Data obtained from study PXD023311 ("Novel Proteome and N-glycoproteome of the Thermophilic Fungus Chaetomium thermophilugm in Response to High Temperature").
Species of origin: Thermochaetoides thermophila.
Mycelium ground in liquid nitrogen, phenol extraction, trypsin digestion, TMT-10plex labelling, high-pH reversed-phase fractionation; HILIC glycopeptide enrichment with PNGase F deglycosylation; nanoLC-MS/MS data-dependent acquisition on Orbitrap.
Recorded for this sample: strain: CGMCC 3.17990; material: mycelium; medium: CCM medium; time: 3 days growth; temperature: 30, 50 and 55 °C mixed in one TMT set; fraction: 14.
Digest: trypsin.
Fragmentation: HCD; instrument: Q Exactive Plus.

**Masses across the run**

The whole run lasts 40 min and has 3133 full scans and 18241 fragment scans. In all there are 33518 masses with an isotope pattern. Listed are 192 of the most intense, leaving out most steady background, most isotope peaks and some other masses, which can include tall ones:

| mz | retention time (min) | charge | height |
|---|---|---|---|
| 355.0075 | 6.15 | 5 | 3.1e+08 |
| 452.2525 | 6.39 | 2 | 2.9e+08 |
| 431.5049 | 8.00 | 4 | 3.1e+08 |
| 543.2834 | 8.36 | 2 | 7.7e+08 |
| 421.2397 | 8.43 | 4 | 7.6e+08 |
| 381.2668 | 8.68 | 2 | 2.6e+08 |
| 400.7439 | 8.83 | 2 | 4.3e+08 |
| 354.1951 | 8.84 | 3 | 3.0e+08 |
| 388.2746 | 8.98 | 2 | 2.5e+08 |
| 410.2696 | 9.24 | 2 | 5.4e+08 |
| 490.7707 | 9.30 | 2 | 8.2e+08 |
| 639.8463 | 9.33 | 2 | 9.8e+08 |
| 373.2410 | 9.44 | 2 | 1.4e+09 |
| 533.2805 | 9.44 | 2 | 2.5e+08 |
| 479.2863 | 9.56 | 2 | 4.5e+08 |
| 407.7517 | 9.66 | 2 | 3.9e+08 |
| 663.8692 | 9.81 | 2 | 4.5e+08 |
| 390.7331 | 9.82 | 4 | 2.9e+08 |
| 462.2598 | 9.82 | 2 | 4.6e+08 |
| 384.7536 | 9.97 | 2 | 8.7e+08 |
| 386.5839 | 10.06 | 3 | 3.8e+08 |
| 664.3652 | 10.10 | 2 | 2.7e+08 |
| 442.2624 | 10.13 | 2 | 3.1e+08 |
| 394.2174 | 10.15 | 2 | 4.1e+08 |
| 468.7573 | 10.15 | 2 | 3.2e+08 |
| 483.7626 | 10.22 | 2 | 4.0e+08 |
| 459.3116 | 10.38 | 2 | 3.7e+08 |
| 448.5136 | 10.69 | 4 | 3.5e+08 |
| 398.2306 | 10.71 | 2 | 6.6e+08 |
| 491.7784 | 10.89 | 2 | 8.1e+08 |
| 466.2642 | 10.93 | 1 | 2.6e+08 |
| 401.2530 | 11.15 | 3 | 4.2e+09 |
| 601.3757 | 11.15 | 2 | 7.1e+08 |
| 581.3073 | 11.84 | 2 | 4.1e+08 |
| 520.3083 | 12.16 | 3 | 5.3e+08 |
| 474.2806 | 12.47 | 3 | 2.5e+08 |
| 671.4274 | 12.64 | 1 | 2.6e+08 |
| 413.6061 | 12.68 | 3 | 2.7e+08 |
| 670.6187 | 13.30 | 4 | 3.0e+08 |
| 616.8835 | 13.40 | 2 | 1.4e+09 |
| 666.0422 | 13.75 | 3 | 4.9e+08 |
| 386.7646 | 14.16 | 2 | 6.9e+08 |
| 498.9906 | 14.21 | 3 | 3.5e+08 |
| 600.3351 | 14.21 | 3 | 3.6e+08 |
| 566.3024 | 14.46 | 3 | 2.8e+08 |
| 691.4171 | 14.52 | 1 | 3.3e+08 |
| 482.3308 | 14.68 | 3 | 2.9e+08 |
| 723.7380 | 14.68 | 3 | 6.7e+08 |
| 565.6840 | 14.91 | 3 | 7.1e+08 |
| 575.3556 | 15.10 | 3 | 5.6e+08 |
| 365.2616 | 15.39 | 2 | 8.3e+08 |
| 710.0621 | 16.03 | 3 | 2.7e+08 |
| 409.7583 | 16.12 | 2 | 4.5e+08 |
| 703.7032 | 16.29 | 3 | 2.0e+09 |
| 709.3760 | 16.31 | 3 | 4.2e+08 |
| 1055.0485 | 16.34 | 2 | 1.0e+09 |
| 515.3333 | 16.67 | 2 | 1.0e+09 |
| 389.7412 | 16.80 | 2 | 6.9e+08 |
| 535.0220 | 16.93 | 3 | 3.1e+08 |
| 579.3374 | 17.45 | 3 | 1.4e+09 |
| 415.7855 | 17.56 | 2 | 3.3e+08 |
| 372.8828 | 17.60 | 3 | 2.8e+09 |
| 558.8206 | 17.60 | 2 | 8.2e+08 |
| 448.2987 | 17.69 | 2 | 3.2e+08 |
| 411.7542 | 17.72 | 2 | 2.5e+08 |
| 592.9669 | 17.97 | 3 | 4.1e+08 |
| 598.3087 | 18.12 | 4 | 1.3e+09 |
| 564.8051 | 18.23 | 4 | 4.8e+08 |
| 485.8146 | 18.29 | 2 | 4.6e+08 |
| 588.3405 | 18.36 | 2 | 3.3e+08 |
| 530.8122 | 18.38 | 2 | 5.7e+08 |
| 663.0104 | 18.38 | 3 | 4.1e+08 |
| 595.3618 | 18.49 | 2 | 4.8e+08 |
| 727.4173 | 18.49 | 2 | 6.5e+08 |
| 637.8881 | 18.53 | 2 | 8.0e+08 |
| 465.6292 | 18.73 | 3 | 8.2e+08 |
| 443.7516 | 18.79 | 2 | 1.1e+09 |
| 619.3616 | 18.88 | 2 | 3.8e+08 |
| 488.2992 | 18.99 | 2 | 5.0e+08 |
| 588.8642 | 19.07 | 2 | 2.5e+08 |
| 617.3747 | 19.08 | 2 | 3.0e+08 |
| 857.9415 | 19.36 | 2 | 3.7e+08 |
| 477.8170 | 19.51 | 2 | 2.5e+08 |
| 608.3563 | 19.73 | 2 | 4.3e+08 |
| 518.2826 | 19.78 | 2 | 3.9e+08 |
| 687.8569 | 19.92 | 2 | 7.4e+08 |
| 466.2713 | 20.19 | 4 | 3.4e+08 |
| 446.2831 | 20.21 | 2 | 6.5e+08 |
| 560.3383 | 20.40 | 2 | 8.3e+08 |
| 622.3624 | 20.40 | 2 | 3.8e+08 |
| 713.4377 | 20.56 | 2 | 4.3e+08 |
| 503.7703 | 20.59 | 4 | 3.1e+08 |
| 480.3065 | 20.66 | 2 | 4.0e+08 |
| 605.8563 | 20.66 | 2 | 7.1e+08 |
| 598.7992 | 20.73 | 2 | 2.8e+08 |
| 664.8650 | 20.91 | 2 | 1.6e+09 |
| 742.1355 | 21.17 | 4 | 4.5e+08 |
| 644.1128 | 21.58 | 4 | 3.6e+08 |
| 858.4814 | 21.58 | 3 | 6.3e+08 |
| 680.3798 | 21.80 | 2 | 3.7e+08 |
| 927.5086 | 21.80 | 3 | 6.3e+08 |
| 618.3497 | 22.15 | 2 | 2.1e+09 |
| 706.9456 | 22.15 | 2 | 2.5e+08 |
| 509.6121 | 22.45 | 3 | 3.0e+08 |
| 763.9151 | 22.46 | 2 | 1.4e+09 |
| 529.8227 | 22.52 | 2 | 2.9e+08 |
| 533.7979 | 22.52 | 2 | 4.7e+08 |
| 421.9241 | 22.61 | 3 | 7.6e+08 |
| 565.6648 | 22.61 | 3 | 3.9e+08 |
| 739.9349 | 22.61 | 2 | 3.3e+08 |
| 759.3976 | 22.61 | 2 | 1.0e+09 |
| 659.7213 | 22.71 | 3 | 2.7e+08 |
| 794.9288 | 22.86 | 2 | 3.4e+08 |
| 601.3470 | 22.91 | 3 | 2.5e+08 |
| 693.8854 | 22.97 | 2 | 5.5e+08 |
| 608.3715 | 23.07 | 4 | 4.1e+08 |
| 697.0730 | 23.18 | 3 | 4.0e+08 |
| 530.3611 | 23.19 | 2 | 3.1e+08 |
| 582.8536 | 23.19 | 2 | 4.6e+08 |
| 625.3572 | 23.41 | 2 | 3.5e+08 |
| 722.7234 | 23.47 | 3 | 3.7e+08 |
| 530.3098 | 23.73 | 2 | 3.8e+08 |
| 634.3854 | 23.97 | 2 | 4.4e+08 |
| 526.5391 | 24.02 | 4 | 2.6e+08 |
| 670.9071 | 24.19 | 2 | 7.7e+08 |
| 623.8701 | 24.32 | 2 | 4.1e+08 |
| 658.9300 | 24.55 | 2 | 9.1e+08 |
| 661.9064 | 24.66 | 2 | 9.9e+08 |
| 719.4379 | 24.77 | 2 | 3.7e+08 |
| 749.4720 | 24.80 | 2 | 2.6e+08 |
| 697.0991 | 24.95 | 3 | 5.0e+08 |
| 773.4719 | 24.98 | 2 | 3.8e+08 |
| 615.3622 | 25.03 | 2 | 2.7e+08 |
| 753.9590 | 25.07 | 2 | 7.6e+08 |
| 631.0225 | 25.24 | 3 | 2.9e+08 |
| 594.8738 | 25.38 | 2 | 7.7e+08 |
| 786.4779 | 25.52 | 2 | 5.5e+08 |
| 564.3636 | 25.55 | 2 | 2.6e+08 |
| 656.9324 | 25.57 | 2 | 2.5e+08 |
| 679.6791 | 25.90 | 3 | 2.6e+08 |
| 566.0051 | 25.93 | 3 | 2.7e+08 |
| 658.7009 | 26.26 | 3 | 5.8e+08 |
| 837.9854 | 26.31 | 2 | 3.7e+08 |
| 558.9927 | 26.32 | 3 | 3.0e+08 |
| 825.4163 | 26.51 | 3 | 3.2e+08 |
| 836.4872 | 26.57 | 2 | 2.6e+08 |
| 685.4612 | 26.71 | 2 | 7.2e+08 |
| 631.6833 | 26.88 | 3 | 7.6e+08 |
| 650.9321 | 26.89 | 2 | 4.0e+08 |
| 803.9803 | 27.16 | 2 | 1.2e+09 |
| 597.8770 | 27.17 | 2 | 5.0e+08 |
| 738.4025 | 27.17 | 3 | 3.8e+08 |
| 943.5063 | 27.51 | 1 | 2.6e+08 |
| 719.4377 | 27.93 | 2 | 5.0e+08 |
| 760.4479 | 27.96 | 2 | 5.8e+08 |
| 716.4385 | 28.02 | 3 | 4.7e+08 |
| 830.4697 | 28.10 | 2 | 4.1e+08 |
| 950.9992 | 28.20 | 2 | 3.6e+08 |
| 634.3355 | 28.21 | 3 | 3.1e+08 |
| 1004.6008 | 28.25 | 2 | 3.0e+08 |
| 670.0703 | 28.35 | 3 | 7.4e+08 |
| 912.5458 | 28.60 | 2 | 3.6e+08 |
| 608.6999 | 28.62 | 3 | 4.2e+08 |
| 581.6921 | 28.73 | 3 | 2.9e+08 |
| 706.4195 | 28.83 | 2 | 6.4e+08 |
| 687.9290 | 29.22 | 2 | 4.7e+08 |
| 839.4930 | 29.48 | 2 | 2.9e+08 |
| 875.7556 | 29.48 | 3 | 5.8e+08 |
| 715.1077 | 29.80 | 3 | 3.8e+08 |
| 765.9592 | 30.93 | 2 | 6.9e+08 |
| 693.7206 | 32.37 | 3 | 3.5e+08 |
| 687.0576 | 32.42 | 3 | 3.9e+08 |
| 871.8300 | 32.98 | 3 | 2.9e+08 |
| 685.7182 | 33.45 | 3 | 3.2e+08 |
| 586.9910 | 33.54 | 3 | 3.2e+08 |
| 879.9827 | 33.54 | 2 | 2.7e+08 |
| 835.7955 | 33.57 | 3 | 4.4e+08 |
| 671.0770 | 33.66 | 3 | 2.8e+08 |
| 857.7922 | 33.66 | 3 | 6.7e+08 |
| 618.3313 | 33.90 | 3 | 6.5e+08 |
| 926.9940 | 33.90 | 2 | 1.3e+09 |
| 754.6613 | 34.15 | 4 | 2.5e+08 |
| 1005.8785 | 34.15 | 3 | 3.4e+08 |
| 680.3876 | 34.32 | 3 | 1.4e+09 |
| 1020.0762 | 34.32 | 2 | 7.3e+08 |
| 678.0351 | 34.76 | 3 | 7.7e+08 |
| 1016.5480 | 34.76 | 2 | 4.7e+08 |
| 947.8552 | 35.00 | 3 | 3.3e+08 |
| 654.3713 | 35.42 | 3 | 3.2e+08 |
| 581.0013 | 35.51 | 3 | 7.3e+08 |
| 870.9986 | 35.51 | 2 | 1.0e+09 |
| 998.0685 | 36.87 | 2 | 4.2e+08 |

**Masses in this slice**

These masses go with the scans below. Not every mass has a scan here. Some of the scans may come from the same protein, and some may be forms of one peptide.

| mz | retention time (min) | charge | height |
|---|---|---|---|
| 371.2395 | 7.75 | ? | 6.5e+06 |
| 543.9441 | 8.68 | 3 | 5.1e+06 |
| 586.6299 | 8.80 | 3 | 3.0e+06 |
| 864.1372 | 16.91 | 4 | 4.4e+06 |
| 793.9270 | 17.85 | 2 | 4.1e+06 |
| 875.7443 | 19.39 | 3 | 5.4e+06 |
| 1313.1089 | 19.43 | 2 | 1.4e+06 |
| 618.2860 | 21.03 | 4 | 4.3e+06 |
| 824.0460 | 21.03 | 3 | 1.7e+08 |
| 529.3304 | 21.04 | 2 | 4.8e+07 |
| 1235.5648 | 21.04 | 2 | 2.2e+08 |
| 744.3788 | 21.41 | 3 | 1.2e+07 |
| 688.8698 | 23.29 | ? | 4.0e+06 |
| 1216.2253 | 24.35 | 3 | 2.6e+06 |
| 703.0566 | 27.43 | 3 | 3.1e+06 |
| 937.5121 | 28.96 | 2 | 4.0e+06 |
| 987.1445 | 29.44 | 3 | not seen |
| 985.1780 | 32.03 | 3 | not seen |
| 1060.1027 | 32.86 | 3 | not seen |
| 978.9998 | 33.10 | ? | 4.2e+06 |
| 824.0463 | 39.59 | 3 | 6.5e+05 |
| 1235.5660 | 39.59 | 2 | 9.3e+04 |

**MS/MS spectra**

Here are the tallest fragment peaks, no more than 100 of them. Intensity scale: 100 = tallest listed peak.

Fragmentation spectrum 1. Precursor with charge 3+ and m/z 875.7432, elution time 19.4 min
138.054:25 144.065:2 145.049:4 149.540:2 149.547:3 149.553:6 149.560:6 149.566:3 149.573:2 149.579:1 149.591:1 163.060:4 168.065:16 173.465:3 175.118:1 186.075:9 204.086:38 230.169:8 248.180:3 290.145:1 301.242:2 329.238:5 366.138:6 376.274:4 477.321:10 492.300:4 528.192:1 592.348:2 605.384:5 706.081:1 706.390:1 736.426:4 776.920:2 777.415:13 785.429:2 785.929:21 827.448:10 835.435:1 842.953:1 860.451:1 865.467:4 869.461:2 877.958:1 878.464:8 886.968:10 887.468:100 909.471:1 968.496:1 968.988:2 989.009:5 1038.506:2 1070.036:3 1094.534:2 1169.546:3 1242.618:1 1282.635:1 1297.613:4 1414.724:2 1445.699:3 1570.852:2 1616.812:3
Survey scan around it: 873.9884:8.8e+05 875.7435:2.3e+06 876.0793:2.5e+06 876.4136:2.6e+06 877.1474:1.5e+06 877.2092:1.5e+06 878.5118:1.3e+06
First choice: (+229.16)-VYLMEN(+1054.37)DTK(+229.16) (0.90)
From: Glucanase (CTHT_0031000, G0S477, Chaetomium thermophilum)
Peak labels: 138.054: ox HexNAc fragment, 144.065: ox HexNAc fragment, 168.065: ox HexNAc-2H2O, 186.075: ox HexNAc-H2O, 204.086: ox HexNAc, 230.169: intact tag, 301.242: a1, 329.238: b1, 366.138: ox HexHexNAc, 376.274: y1, 477.321: y2, 492.300: b2, 528.192: ox Hex2HexNAc, 592.348: y3, 605.384: b3, 706.390: y4, 736.426: b4, 785.929: Y0²⁺, 835.435: y5, 865.467: b5, 887.468: Y1²⁺, 989.009: Y2²⁺, 1070.036: Y3²⁺, 1094.534: b7, 1242.618: y8, 1570.852: Y0

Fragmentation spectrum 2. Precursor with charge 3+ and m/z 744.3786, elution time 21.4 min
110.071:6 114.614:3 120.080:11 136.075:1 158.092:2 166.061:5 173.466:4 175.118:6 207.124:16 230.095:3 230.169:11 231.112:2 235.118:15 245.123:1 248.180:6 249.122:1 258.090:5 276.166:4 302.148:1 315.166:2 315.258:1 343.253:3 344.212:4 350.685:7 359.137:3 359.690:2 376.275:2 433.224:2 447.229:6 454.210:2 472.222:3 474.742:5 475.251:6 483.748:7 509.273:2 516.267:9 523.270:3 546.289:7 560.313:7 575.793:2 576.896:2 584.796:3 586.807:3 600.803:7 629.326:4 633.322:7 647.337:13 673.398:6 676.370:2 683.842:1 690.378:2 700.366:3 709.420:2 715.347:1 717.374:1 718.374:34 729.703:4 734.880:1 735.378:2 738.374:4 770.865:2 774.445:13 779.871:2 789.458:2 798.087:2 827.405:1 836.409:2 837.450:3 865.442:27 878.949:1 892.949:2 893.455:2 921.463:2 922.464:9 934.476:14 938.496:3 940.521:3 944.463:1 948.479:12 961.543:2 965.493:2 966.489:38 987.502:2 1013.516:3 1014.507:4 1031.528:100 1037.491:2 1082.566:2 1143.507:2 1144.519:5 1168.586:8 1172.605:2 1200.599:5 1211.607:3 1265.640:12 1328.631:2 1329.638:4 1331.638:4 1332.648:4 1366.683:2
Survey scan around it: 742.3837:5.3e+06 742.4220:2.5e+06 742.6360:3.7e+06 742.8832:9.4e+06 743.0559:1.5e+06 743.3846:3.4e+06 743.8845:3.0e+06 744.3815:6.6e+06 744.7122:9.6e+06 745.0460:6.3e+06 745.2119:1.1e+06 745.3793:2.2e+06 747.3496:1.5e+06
First choice: (+229.16)-NMATAFTPHPC(+57.02)TIIGQSR (0.99)
From: Glucanase (CTHT_0031000, G0S477, Chaetomium thermophilum)
Peak labels: 110.071: imm H, 120.080: imm F, 158.092: y1-NH3, 175.118: y1, 207.124: int PH-CO, 230.095: int PC(+57.02)-CO, 230.169: intact tag, 231.112: int FT-H2O, 235.118: int PH, 245.123: y2-NH3, 249.122: int FT, 258.090: int PC(+57.02), 344.212: b1, 359.137: int PC(+57.02)T, 447.229: y4, 472.222: int PC(+57.02)TI, 475.251: b2, 516.267: y9²⁺, 546.289: b3, 560.313: y5, 575.793: y10-H2O²⁺, 584.796: y10²⁺, 600.803: b9²⁺, 629.326: b4-H2O, 633.322: y11²⁺, 647.337: b4, 673.398: y6, 683.842: y12²⁺, 690.378: a5, 700.366: b5-H2O, 718.374: b5, 738.374: precursor-H2O³⁺, 770.865: b12-H2O²⁺, 774.445: y7, 779.871: b12²⁺, 827.405: b13-H2O²⁺, 836.409: b13²⁺, 837.450: a6, 865.442: b6, 878.949: y16²⁺, 892.949: b14²⁺, 893.455: b14²⁺+i, 921.463: b15²⁺, 934.476: y8, 938.496: a7, 944.463: y17²⁺, 948.479: b7-H2O, 966.489: b7, 1013.516: y9-H2O, 1014.507: y9-NH3, 1031.528: y9, 1168.586: y10, 1172.605: a9, 1200.599: b9, 1265.640: y11, 1366.683: y12

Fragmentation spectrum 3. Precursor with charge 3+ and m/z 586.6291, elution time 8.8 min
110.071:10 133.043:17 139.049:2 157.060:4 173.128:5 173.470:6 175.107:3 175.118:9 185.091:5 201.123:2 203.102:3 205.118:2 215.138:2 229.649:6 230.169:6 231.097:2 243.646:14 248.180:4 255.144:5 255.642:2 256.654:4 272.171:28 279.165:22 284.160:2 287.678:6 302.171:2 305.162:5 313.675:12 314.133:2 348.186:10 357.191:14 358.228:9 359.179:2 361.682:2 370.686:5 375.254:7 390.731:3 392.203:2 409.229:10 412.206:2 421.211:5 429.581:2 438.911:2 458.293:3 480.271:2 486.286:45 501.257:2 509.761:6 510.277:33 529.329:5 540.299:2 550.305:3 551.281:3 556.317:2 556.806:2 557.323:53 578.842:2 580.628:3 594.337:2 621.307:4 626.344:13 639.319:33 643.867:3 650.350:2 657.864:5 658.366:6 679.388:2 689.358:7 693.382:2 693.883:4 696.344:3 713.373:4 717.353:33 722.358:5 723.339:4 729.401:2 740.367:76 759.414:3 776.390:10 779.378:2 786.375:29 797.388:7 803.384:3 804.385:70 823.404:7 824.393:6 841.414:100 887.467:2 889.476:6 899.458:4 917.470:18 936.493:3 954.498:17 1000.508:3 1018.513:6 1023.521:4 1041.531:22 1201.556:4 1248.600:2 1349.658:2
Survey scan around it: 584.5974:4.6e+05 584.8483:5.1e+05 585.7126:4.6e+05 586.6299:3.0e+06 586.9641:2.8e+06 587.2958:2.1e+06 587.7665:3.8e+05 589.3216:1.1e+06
First choice: (+229.16)-QQAC(+57.02)SLTTETHPR (0.99)
From: Glucanase (CTHT_0031000, G0S477, Chaetomium thermophilum)
Peak labels: 110.071: imm H, 133.043: imm C(cam), 173.128: int SL-CO, 175.107: int TT-CO, 175.118: y1, 185.091: int TT-H2O, 201.123: int SL, 203.102: int TT, 205.118: y3²⁺, 215.138: int LT, 230.169: intact tag, 231.097: int TE, 255.144: y2-NH3, 255.642: y4²⁺, 272.171: y2, 284.160: int SLT-H2O, 302.171: int SLT, 358.228: b1, 361.682: y6-H2O²⁺, 370.686: y6²⁺, 392.203: y3-NH3, 409.229: y3, 412.206: y7-H2O²⁺, 421.211: y7²⁺, 458.293: a2, 486.286: b2, 510.277: y4, 529.329: a3, 540.299: b3-NH3, 557.323: b3, 580.628: precursor-H2O³⁺, 621.307: y5-H2O, 639.319: y5, 689.358: a4, 717.353: b4, 722.358: y6-H2O, 723.339: y6-NH3, 740.367: y6, 776.390: a5, 786.375: b5-H2O, 804.385: b5, 823.404: y7-H2O, 824.393: y7-NH3, 841.414: y7, 889.476: a6, 899.458: b6-H2O, 917.470: b6, 936.493: y8-H2O, 954.498: y8, 1000.508: b7-H2O, 1018.513: b7, 1023.521: y9-H2O, 1041.531: y9, 1201.556: y10, 1248.600: b9, 1349.658: b10

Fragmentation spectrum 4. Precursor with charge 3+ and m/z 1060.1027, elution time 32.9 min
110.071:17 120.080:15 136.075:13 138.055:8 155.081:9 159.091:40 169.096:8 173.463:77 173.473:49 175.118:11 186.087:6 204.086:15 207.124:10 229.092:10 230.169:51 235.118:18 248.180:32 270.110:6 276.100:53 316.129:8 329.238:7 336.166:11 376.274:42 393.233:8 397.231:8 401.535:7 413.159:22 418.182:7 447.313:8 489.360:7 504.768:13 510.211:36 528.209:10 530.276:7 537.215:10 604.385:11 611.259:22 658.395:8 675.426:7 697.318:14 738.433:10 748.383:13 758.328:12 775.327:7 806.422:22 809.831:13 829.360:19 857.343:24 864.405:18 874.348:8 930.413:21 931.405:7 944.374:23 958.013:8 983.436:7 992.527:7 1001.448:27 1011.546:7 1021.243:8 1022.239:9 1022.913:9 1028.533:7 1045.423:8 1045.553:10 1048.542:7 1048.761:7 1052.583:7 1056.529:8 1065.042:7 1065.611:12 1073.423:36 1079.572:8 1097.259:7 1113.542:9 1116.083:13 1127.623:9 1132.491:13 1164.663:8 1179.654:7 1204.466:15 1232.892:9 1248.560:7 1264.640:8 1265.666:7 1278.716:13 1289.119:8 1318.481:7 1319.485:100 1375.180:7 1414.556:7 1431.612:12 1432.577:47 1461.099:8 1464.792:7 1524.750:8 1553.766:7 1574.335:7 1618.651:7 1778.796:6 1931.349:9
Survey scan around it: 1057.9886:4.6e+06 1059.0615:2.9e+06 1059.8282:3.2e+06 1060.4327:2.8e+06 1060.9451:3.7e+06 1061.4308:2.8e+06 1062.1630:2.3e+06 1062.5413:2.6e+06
First choice: (+229.16)-YGSC(+57.02)C(+57.02)SEMDIWEANNMATAFTPHPC(+57.02) (0.99)
From: Glucanase (CTHT_0031000, G0S477, Chaetomium thermophilum)
Peak labels: 110.071: imm H, 120.080: imm F, 136.075: imm Y, 159.091: imm W, 186.087: int AN, 207.124: int PH-CO, 229.092: int NN, 230.169: intact tag, 235.118: int PH, 276.100: y2, 316.129: int WE, 336.166: int TPH, 393.233: b1, 413.159: y3, 510.211: y4, 611.259: y5, 697.318: b4, 758.328: y6, 829.360: y7, 857.343: b5, 930.413: y8, 944.374: b6, 983.436: y9-H2O, 1001.448: y9, 1045.423: a7, 1073.423: b7, 1132.491: y10, 1204.466: b8, 1319.485: b9, 1414.556: b10-H2O, 1431.612: y13, 1432.577: b10, 1618.651: b11

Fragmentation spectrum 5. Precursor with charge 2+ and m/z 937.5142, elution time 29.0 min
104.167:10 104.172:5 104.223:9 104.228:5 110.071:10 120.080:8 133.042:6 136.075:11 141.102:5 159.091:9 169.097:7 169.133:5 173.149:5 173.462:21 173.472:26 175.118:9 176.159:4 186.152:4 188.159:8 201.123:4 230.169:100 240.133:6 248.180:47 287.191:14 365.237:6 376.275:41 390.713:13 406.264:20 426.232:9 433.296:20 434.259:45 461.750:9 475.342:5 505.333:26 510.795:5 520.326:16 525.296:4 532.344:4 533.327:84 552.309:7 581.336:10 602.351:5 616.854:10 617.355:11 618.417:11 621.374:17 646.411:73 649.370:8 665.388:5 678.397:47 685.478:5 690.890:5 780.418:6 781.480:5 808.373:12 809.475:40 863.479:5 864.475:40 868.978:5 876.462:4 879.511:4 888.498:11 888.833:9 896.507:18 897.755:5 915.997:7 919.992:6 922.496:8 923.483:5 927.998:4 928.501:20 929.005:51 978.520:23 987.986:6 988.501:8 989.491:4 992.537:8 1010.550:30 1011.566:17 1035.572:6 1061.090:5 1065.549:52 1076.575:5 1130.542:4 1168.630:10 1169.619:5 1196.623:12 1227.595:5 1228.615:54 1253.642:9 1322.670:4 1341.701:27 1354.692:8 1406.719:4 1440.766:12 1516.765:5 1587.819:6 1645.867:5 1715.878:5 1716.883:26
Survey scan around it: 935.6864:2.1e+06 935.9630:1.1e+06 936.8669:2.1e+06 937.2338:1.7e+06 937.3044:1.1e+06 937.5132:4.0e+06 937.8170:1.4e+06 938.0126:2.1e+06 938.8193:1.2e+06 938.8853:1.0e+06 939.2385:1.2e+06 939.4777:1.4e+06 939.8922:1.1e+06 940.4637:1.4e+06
First choice: (+229.16)-GFVIYSNWGTSGK(+229.16) (0.99)
From: pyridoxal 5'-phosphate synthase (CTHT_0032540, G0S578, Chaetomium thermophilum)
Peak labels: 120.080: imm F, 136.075: imm Y, 159.091: imm W, 230.169: intact tag, 287.191: b1, 376.275: y1, 406.264: a2, 433.296: y2, 434.259: b2, 505.333: a3, 520.326: y3, 533.327: b3, 618.417: a4, 621.374: y4, 646.411: b4, 678.397: y5, 781.480: a5, 809.475: b5, 864.475: y6, 896.507: b6, 928.501: precursor-H2O²⁺, 929.005: precursor-NH3²⁺, 978.520: y7, 992.537: b7-H2O, 1010.550: b7, 1065.549: y8, 1168.630: a8, 1196.623: b8, 1228.615: y9, 1253.642: b9, 1341.701: y10, 1354.692: b10, 1440.766: y11, 1587.819: y12

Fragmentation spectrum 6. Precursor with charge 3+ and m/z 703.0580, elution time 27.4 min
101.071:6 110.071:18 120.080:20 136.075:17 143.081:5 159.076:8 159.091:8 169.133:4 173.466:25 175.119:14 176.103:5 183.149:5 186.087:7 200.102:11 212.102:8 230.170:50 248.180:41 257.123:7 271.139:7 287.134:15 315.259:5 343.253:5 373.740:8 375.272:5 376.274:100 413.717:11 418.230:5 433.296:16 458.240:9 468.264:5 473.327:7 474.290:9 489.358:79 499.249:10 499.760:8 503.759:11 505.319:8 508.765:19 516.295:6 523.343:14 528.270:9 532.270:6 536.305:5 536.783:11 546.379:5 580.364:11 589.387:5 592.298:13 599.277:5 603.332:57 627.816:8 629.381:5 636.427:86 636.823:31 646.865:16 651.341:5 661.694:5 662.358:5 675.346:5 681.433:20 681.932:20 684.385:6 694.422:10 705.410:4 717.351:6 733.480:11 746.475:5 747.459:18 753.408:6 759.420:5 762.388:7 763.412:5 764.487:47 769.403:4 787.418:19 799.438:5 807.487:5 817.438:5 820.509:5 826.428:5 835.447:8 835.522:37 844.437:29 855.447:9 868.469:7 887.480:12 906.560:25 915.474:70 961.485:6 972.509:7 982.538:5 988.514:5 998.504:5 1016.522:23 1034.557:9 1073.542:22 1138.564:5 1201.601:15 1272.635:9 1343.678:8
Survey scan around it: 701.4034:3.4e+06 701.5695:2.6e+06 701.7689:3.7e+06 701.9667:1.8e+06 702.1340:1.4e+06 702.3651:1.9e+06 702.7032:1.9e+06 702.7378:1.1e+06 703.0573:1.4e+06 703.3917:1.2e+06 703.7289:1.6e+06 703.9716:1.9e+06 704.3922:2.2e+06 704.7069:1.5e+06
First choice: (+229.16)-PFEPSGATGQAAQFLK(+229.16) (0.99)
From: pyridoxal 5'-phosphate synthase (CTHT_0032540, G0S578, Chaetomium thermophilum)
Peak labels: 101.071: imm Q, 120.080: imm F, 143.081: int AA, 159.076: int TG, 186.087: int GQ, 200.102: int QA, 230.170: intact tag, 257.123: int GQA, 271.139: int QAA, 287.134: int TGQ, 376.274: y1, 474.290: b2, 489.358: y2, 603.332: b3, 636.427: y3, 746.475: y4-H2O, 747.459: y4-NH3, 759.420: a5, 764.487: y4, 769.403: b5-H2O, 787.418: b5, 817.438: y14²⁺, 826.428: b6-H2O, 835.522: y5, 844.437: b6, 887.480: a7, 906.560: y6, 915.474: b7, 998.504: b8-H2O, 1016.522: b8, 1073.542: b9, 1201.601: b10, 1272.635: b11, 1343.678: b12

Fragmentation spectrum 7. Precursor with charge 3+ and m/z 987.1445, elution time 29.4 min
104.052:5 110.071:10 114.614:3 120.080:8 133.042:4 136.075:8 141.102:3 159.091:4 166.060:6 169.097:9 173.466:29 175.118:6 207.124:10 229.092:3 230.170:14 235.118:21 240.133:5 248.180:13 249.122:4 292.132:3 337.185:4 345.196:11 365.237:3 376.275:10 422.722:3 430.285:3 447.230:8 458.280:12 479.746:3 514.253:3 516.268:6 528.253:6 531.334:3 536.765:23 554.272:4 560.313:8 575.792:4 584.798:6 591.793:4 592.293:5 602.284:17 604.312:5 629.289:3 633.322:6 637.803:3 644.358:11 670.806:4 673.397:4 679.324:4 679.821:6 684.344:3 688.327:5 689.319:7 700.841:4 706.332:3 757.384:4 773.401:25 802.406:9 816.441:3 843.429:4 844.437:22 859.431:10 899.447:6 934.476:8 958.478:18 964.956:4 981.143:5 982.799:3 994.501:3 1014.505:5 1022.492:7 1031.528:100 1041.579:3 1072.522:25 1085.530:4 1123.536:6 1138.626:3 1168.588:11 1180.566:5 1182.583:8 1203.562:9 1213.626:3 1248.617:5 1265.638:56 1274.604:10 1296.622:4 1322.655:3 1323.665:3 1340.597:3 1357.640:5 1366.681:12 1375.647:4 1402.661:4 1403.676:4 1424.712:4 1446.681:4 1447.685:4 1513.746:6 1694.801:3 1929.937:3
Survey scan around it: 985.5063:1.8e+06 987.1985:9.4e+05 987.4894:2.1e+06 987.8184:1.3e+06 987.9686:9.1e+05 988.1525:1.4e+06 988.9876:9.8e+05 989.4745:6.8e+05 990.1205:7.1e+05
Against scan 2, this peptide measures about 728.30 Da heavier. Shared peaks include scan 2's y8, y9, y9²⁺, y10, y10²⁺, y11, y11²⁺ and y12. Moved by the same mass: scan 2's b1 to 1072.522 (b7 here), b2 to 1203.562 (b8 here), b3 to 1274.604 (b9 here), b4 to 1375.647 (b10 here), b5 to 1446.681 (b11 here).
First choice: (+229.16)-DIWEANNMATAFTPHPC(+57.02)TIIGQSR (0.99)
From: Glucanase (CTHT_0031000, G0S477, Chaetomium thermophilum)
Peak labels: 104.052: imm M, 110.071: imm H, 120.080: imm F, 133.042: imm C(cam), 159.091: imm W, 175.118: y1, 207.124: int PH-CO, 229.092: int NN, 230.170: intact tag, 235.118: int PH, 249.122: int FT, 345.196: b1, 430.285: a2, 447.230: y4, 458.280: b2, 516.268: y9²⁺, 560.313: y5, 575.792: y10-H2O²⁺, 584.798: y10²⁺, 633.322: y11²⁺, 644.358: b3, 673.397: y6, 706.332: int PHPC(+57.02)TI, 757.384: y13²⁺, 773.401: b4, 816.441: a5, 843.429: y15²⁺, 844.437: b5, 934.476: y8, 958.478: b6, 964.956: b15²⁺, 981.143: precursor-H2O³⁺, 1014.505: y9-NH3, 1031.528: y9, 1072.522: b7, 1168.588: y10, 1203.562: b8, 1248.617: y11-NH3, 1265.638: y11, 1274.604: b9, 1357.640: b10-H2O, 1366.681: y12, 1375.647: b10, 1446.681: b11, 1447.685: b11+i, 1513.746: y13, 1694.801: b13

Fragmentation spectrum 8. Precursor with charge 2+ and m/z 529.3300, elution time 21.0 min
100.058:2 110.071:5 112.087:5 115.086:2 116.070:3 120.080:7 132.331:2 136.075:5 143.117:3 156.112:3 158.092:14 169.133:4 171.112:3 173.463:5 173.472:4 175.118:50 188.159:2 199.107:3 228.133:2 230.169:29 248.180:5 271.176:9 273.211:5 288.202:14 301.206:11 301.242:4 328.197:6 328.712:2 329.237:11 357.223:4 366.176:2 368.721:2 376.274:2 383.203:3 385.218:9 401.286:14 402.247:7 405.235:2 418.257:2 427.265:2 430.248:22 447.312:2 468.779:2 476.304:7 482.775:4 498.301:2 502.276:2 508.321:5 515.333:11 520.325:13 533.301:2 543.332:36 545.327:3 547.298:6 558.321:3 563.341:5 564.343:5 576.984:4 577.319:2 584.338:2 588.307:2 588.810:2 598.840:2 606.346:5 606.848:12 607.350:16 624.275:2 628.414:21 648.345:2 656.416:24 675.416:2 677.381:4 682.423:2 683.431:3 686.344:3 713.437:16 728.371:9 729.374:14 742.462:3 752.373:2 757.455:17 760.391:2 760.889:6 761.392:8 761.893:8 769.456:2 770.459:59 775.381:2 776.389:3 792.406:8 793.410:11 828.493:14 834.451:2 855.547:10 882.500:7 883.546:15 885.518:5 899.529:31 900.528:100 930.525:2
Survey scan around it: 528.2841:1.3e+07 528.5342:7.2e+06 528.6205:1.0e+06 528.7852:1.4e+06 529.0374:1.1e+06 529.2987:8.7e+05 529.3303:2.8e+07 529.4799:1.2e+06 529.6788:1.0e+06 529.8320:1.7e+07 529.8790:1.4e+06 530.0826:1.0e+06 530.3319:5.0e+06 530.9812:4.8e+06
First choice: (+229.16)-AELIGGLR (0.99)
From: pyridoxal 5'-phosphate synthase (CTHT_0032540, G0S578, Chaetomium thermophilum)
Peak labels: 112.087: imm R-NH3, 143.117: int IG-CO, 158.092: y1-NH3, 171.112: int IG, 175.118: y1, 228.133: int IGG, 230.169: intact tag, 271.176: y2-NH3, 273.211: a1, 288.202: y2, 301.206: b1, 328.197: y3-NH3, 385.218: y4-NH3, 402.247: y4, 430.248: b2, 498.301: y5-NH3, 515.333: y5, 520.325: precursor-H2O²⁺, 543.332: b3, 628.414: y6, 656.416: b4, 713.437: b5, 742.462: a6, 757.455: y7, 770.459: b6, 855.547: a7, 883.546: b7

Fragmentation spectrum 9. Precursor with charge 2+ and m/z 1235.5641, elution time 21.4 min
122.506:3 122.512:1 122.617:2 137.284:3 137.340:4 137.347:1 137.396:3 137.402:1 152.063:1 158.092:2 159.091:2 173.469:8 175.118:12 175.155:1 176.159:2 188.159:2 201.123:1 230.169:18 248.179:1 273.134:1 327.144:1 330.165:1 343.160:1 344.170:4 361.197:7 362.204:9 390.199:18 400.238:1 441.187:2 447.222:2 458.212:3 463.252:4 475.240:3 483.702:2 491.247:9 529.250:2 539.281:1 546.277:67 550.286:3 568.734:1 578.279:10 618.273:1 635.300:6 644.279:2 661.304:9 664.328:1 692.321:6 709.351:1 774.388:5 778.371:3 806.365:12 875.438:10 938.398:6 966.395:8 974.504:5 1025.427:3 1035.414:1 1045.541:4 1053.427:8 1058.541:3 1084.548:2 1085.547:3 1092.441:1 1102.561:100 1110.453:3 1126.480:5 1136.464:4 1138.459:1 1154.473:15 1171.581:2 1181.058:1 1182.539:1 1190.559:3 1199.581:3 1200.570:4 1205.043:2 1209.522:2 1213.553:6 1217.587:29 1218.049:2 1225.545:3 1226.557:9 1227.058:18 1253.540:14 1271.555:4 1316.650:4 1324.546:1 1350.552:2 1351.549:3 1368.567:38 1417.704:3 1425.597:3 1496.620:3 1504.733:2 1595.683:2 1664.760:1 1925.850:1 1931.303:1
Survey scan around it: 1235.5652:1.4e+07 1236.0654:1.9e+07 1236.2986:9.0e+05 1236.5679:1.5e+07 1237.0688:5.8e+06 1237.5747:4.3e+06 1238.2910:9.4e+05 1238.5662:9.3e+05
First choice: (+229.16)-C(+57.02)TSGGNC(+57.02)STVN(+0.98)GAVTIDANWR (0.99)
From: Glucanase (CTHT_0031000, G0S477, Chaetomium thermophilum)
Peak labels: 158.092: y1-NH3, 159.091: imm W, 175.118: y1, 201.123: int TV, 230.169: intact tag, 330.165: int TID, 343.160: int VN(+0.98)GA, 344.170: y2-NH3, 361.197: y2, 362.204: a1, 390.199: b1, 458.212: y3-NH3, 463.252: a2, 475.240: y3, 491.247: b2, 529.250: y4-NH3, 546.277: y4, 550.286: a3, 578.279: b3, 635.300: b4, 644.279: y5-NH3, 661.304: y5, 664.328: a5, 692.321: b5, 709.351: y13²⁺, 774.388: y6, 778.371: a6, 806.365: b6, 875.438: y7, 938.398: a7, 966.395: b7, 974.504: y8, 1025.427: a8, 1035.414: b8-H2O, 1045.541: y9, 1053.427: b8, 1084.548: y10-H2O, 1102.561: y10, 1126.480: a9, 1136.464: b9-H2O, 1154.473: b9, 1199.581: y11-H2O, 1200.570: y11-NH3, 1217.587: y11, 1225.545: a10, 1226.557: precursor-H2O²⁺, 1227.058: precursor-NH3²⁺, 1253.540: b10, 1316.650: y12, 1350.552: b11-H2O, 1351.549: b11-NH3, 1368.567: b11, 1417.704: y13, 1425.597: b12, 1496.620: b13, 1504.733: y14, 1595.683: b14, 1664.760: y15

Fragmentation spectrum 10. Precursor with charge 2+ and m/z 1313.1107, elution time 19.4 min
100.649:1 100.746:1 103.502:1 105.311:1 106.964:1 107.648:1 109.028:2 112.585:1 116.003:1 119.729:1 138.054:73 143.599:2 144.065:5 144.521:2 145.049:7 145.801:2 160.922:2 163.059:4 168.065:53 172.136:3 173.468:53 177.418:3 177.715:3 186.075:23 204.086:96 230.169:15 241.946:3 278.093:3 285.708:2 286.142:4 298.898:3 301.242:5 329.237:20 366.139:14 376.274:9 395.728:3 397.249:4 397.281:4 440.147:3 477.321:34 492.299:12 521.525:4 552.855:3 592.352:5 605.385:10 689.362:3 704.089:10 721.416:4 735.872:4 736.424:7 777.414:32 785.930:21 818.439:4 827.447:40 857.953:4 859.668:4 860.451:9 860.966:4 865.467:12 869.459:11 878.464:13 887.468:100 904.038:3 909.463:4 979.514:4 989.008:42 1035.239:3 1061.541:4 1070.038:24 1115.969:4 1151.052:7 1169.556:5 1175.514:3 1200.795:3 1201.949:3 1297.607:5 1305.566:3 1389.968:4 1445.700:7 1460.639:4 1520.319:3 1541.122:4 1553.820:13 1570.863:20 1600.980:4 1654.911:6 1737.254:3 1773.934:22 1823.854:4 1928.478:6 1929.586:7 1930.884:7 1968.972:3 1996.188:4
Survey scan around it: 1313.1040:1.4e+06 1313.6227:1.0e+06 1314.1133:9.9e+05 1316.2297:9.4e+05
First choice: (+229.16)-VYLMEN(+1054.37)DTK(+229.16) (0.90)
From: Glucanase (CTHT_0031000, G0S477, Chaetomium thermophilum)
Peak labels: 138.054: ox HexNAc fragment, 144.065: ox HexNAc fragment, 168.065: ox HexNAc-2H2O, 186.075: ox HexNAc-H2O, 204.086: ox HexNAc, 230.169: intact tag, 301.242: a1, 329.237: b1, 366.139: ox HexHexNAc, 376.274: y1, 477.321: y2, 492.299: b2, 592.352: y3, 605.385: b3, 689.362: y4-NH3, 736.424: b4, 785.930: Y0²⁺, 865.467: b5, 887.468: Y1²⁺, 979.514: b6, 989.008: Y2²⁺, 1061.541: y7-H2O, 1070.038: Y3²⁺, 1151.052: Y4²⁺, 1570.863: Y0, 1773.934: Y1

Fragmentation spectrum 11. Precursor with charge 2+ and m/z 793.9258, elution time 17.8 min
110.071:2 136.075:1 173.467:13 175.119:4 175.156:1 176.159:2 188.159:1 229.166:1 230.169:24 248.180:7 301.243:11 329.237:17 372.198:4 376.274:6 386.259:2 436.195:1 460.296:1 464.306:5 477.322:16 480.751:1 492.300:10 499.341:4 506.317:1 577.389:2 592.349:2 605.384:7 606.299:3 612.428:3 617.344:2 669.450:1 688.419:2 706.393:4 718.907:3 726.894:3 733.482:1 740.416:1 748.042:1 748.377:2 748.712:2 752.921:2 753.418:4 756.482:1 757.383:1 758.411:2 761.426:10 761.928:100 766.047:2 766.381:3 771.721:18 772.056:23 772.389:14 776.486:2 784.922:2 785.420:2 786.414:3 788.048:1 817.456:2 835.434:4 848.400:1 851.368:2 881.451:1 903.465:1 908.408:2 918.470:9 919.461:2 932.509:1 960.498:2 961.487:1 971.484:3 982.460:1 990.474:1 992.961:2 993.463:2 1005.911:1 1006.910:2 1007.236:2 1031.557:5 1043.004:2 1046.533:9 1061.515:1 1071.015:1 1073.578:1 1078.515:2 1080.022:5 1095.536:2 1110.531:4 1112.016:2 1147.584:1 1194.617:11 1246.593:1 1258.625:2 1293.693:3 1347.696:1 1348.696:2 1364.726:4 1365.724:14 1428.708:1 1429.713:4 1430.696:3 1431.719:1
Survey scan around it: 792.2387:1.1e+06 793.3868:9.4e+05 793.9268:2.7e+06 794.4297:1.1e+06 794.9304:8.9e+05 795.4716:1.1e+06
First choice: (+229.16)-VYLM(+15.99)ENDTK(+229.16) (0.99)
From: Glucanase (CTHT_0031000, G0S477, Chaetomium thermophilum)
Peak labels: 136.075: imm Y, 230.169: intact tag, 301.243: a1, 329.237: b1, 376.274: y1, 460.296: y2-NH3, 464.306: a2, 477.322: y2, 492.300: b2, 577.389: a3, 592.349: y3, 605.384: b3, 688.419: b4-CH4SO, 706.393: y4, 761.928: precursor-CH4SO²⁺, 784.922: precursor-H2O²⁺, 785.420: precursor-NH3²⁺, 835.434: y5, 918.470: y6-CH4SO, 982.460: y6, 1031.557: y7-CH4SO, 1046.533: b7-CH4SO, 1110.531: b7, 1147.584: b8-CH4SO, 1194.617: y8-CH4SO, 1258.625: y8

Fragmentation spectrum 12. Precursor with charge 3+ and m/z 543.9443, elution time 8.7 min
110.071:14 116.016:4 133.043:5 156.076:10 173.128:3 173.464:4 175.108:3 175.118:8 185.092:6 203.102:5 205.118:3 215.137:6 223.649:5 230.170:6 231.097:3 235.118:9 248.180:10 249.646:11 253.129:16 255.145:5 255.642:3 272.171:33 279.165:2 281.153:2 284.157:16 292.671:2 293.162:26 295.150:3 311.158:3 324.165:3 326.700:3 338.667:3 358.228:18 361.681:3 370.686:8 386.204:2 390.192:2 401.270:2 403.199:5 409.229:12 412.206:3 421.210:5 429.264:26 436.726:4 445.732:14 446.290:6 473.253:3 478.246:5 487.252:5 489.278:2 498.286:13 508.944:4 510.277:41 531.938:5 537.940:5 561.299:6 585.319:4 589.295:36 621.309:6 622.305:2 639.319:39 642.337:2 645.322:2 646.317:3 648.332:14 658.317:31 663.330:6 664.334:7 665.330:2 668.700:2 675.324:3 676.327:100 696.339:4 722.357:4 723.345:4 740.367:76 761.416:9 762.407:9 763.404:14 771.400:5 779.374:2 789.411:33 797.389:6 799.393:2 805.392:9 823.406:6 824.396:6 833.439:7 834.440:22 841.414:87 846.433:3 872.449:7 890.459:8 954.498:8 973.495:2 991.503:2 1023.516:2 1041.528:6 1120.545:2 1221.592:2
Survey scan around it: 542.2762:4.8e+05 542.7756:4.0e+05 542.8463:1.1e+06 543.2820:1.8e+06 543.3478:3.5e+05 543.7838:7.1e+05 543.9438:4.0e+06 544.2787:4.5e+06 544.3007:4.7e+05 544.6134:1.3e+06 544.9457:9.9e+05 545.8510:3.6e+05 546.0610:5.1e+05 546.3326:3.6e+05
Relative to scan 3, the neutral mass is about 128.05 Da lighter. Shared peaks include scan 3's y4²⁺, y5, y6, y6²⁺, y7, y7²⁺, y8 and y9. Shifted by that mass: scan 3's b3 to 429.264 (b2 here), b4 to 589.295 (b3 here), b5 to 676.327 (b4 here), b6 to 789.411 (b5 here), b7 to 890.459 (b6 here).
First choice: (+229.16)-QAC(+57.02)SLTTETHPR (0.99)
From: Glucanase (CTHT_0031000, G0S477, Chaetomium thermophilum)
Peak labels: 110.071: imm H, 133.043: imm C(cam), 175.108: int TT-CO, 175.118: y1, 185.092: int TT-H2O, 203.102: int TT, 205.118: y3²⁺, 215.137: int LT, 230.170: intact tag, 231.097: int TE, 235.118: int HP, 255.145: y2-NH3, 255.642: y4²⁺, 272.171: y2, 311.158: y5-H2O²⁺, 358.228: b1, 361.681: y6-H2O²⁺, 370.686: y6²⁺, 401.270: a2, 409.229: y3, 412.206: y7-H2O²⁺, 421.210: y7²⁺, 429.264: b2, 510.277: y4, 537.940: precursor-H2O³⁺, 561.299: a3, 589.295: b3, 621.309: y5-H2O, 639.319: y5, 648.332: a4, 658.317: b4-H2O, 676.327: b4, 722.357: y6-H2O, 723.345: y6-NH3, 740.367: y6, 761.416: a5, 771.400: b5-H2O, 789.411: b5, 823.406: y7-H2O, 841.414: y7, 872.449: b6-H2O, 890.459: b6, 954.498: y8, 973.495: b7-H2O, 991.503: b7, 1023.516: y9-H2O, 1041.528: y9, 1120.545: b8, 1221.592: b9

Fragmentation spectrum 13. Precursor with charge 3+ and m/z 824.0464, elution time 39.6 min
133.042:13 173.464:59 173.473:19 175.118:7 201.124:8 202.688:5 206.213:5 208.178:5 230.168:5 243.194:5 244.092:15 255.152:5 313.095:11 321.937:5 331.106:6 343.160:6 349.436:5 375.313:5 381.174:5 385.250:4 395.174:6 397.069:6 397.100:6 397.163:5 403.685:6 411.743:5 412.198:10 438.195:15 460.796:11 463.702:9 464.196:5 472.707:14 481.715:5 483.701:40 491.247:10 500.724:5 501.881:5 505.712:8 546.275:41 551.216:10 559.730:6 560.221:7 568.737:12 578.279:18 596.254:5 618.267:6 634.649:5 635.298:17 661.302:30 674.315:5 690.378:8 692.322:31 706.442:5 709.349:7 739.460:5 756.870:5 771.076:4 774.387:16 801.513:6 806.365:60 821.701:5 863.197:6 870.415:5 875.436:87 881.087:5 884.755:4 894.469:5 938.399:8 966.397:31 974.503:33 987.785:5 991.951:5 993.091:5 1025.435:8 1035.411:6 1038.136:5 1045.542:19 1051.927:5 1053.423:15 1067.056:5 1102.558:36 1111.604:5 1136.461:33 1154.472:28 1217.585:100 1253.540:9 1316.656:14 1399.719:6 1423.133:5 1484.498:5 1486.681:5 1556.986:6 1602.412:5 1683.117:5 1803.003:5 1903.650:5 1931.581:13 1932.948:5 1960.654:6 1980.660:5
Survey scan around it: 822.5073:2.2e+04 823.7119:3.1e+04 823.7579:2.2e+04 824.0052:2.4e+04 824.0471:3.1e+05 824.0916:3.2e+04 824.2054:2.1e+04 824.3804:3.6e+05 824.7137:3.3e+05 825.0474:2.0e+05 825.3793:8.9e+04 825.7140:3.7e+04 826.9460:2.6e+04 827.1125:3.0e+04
The same neutral mass as scan 9, at another charge, but 18 min later. Recurring here: that scan's y6, y7, y8, y9, y10, y11, y12 and y13²⁺.
First choice: (+229.16)-C(+57.02)TSGGNC(+57.02)STVN(+0.98)GAVTIDANWR (0.99)
From: Glucanase (CTHT_0031000, G0S477, Chaetomium thermophilum)
Peak labels: 133.042: imm C(cam), 175.118: y1, 201.124: int TV, 230.168: intact tag, 244.092: int N(+0.98)GA, 343.160: int VN(+0.98)GA, 491.247: b2, 546.275: y4, 578.279: b3, 635.298: b4, 661.302: y5, 674.315: b5-H2O, 692.322: b5, 709.349: y13²⁺, 774.387: y6, 806.365: b6, 875.436: y7, 938.399: a7, 966.397: b7, 974.503: y8, 1025.435: a8, 1035.411: b8-H2O, 1045.542: y9, 1053.423: b8, 1102.558: y10, 1136.461: b9-H2O, 1154.472: b9, 1217.585: y11, 1253.540: b10, 1316.656: y12

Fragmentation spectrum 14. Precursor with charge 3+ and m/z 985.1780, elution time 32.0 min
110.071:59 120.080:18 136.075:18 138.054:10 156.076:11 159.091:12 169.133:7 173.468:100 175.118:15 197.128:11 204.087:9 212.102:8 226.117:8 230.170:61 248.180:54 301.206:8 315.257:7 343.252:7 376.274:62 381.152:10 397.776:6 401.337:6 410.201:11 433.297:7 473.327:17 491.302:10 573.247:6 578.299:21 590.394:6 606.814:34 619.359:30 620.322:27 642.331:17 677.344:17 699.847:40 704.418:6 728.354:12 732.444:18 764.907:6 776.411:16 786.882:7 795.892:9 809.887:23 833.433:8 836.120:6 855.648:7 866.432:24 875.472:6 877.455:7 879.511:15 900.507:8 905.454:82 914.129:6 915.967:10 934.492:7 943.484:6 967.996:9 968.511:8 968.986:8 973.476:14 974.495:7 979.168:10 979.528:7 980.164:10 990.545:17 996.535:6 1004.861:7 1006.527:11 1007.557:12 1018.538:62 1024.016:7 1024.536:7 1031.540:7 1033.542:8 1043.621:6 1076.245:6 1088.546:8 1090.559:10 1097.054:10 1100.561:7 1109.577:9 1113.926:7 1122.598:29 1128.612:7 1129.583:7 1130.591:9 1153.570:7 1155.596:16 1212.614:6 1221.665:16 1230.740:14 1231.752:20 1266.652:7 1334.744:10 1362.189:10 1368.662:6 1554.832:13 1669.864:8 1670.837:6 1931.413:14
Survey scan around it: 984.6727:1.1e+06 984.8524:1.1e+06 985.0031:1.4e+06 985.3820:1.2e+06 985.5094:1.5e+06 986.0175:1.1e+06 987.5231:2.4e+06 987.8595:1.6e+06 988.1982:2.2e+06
First choice: (+229.16)-AGFDGVEIHGAN(+0.98)GYLVDQFIQDK(+229.16) picked at isotope +1 (0.90)
From: NADH:flavin oxidoreductase/NADH oxidase N-terminal domain-containing protein (CTHT_0036370, G0S7C6, Chaetomium thermophilum)
Peak labels: 110.071: imm H, 120.080: imm F, 136.075: imm Y, 230.170: intact tag, 301.206: b1, 376.274: y1, 381.152: int HGAN(+0.98), 491.302: y2, 578.299: b9²⁺, 606.814: b10²⁺, 619.359: y3, 620.322: b4, 642.331: b11²⁺, 677.344: b5, 699.847: b12²⁺, 728.354: b13²⁺, 732.444: y4, 776.411: b6, 809.887: b14²⁺, 866.432: b15²⁺, 877.455: a7, 879.511: y5, 905.454: b7, 915.967: b16²⁺, 967.996: y15²⁺, 973.476: b17²⁺, 979.168: precursor-NH3³⁺, 990.545: y6-NH3, 1018.538: b8, 1024.536: y16²⁺, 1122.598: y7, 1129.583: y18-H2O²⁺, 1155.596: b9, 1212.614: b10, 1221.665: y8, 1334.744: y9, 1554.832: y11, 1669.864: y12

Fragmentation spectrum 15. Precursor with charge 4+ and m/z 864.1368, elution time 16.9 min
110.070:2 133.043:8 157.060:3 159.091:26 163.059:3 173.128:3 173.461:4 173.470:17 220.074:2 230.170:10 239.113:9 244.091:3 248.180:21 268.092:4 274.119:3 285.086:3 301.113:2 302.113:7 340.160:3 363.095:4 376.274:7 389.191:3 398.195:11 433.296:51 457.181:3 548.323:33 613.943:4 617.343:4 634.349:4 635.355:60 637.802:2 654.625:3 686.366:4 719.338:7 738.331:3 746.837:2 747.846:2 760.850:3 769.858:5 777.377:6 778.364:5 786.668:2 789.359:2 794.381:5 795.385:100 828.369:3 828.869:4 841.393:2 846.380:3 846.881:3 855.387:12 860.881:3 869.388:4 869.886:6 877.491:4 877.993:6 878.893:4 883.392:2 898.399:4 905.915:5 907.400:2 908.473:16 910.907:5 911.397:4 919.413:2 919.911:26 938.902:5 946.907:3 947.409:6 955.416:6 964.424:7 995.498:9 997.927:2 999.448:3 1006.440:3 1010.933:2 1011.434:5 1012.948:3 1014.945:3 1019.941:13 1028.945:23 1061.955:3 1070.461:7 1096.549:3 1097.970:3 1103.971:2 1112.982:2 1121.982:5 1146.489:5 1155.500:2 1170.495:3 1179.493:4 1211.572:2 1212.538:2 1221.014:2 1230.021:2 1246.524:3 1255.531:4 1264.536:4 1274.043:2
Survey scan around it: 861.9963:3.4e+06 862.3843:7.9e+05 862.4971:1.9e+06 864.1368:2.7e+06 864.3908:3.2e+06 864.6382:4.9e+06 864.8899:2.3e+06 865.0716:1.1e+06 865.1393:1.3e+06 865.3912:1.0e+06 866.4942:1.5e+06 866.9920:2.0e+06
First choice: (+229.16)-W(+31.99)THTVSGSTNC(+57.02)YTGNEWDTSIC(+57.02)SDGK(+229.16) (0.75)
From: Glucanase (CTHT_0031000, G0S477, Chaetomium thermophilum), if the peptide is right
Peak labels: 110.070: imm H, 133.043: imm C(cam), 159.091: imm W, 230.170: intact tag, 239.113: int TH, 244.091: int NE, 274.119: int IC(+57.02), 301.113: int GNE, 302.113: int WD, 340.160: int THT, 363.095: int C(+57.02)SD, 376.274: y1, 389.191: y5-H2O²⁺, 398.195: y5²⁺, 433.296: y2, 548.323: y3, 617.343: y4-H2O, 635.355: y4, 738.331: b11-NH3²⁺, 746.837: b11²⁺, 777.377: y5-H2O, 778.364: y5-NH3, 795.385: y5, 828.369: b12²⁺, 828.869: b12²⁺+i, 869.886: b13-H2O²⁺, 878.893: b13²⁺, 898.399: b14-H2O²⁺, 907.400: b14²⁺, 908.473: y6, 955.416: b15-H2O²⁺, 964.424: b15²⁺, 995.498: y7, 1019.941: b16-H2O²⁺, 1028.945: b16²⁺, 1096.549: y8, 1112.982: b17-H2O²⁺, 1121.982: b17²⁺, 1170.495: b18-H2O²⁺, 1179.493: b18²⁺, 1211.572: y9, 1221.014: b19-H2O²⁺, 1230.021: b19²⁺, 1264.536: b20-H2O²⁺

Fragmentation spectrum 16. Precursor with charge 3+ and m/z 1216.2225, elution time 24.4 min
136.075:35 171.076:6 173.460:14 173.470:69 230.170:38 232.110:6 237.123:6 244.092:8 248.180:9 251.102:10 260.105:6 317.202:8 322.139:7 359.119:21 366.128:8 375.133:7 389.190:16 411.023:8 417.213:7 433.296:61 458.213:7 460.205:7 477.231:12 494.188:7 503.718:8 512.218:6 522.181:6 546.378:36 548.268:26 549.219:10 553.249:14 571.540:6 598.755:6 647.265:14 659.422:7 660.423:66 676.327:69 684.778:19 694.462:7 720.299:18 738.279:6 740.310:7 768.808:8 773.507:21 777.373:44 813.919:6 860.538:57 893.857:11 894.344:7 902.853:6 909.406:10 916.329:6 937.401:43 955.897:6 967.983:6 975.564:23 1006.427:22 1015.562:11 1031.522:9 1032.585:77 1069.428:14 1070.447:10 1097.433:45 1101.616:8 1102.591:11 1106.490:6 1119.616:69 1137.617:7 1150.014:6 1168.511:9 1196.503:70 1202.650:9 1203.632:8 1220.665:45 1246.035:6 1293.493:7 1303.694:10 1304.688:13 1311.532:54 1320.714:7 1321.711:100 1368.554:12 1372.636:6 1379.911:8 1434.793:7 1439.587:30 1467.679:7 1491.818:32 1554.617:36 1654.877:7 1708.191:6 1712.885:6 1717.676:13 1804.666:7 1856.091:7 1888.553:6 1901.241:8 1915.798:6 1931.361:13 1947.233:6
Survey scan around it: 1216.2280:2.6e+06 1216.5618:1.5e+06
First choice: none found

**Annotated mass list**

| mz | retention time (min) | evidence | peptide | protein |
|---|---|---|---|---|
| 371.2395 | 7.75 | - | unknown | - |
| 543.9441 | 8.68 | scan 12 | (+229.16)-QAC(+57.02)SLTTETHPR | Glucanase (G0S477) |
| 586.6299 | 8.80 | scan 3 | (+229.16)-QQAC(+57.02)SLTTETHPR | Glucanase (G0S477) |
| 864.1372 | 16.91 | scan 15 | (+229.16)-W(+31.99)THTVSGSTNC(+57.02)YTGNEWDTSIC(+57.02)SDGK(+229.16) (uncertain) | Glucanase (G0S477), if the peptide is right |
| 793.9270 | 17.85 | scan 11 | (+229.16)-VYLM(+15.99)ENDTK(+229.16) | Glucanase (G0S477) |
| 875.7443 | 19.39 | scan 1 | (+229.16)-VYLMEN(+1054.37)DTK(+229.16) | Glucanase (G0S477) |
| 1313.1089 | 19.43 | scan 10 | (+229.16)-VYLMEN(+1054.37)DTK(+229.16) | Glucanase (G0S477) |
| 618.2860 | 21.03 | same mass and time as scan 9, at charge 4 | (+229.16)-C(+57.02)TSGGNC(+57.02)STVN(+0.98)GAVTIDANWR | Glucanase (G0S477) |
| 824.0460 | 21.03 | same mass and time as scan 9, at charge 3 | (+229.16)-C(+57.02)TSGGNC(+57.02)STVN(+0.98)GAVTIDANWR | Glucanase (G0S477) |
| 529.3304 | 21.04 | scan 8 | (+229.16)-AELIGGLR | pyridoxal 5'-phosphate synthase (G0S578) |
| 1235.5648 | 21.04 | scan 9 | (+229.16)-C(+57.02)TSGGNC(+57.02)STVN(+0.98)GAVTIDANWR | Glucanase (G0S477) |
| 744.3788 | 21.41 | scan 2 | (+229.16)-NMATAFTPHPC(+57.02)TIIGQSR | Glucanase (G0S477) |
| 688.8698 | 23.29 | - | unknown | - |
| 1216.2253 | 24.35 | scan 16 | unknown | - |
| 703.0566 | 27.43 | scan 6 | (+229.16)-PFEPSGATGQAAQFLK(+229.16) | pyridoxal 5'-phosphate synthase (G0S578) |
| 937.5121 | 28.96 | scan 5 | (+229.16)-GFVIYSNWGTSGK(+229.16) | pyridoxal 5'-phosphate synthase (G0S578) |
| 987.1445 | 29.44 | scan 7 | (+229.16)-DIWEANNMATAFTPHPC(+57.02)TIIGQSR | Glucanase (G0S477) |
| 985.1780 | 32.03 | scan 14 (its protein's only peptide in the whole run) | (+229.16)-AGFDGVEIHGAN(+0.98)GYLVDQFIQDK(+229.16) picked at isotope +1 | NADH:flavin oxidoreductase/NADH oxidase N-terminal domain-containing protein (G0S7C6) (rests on one peptide) |
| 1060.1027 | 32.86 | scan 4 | (+229.16)-YGSC(+57.02)C(+57.02)SEMDIWEANNMATAFTPHPC(+57.02) | Glucanase (G0S477) |
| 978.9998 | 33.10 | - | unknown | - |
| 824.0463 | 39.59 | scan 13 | (+229.16)-C(+57.02)TSGGNC(+57.02)STVN(+0.98)GAVTIDANWR | Glucanase (G0S477) |
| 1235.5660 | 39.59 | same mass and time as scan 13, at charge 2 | (+229.16)-C(+57.02)TSGGNC(+57.02)STVN(+0.98)GAVTIDANWR | Glucanase (G0S477) |

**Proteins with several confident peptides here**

- Scans 1, 2, 3, 4, 7, 9, 10, 11, 12 and 13: 7 peptides of Glucanase (CTHT_0031000, G0S477, Chaetomium thermophilum). These scans cover residues 19-31, 37-57, 127-135 and 225-256 of its 530 residues. Scan 15 may belong here too.
- Scans 5, 6 and 8: 3 peptides of pyridoxal 5'-phosphate synthase (CTHT_0032540, G0S578, Chaetomium thermophilum). These scans cover residues 22-45 and 104-116 of its 268 residues.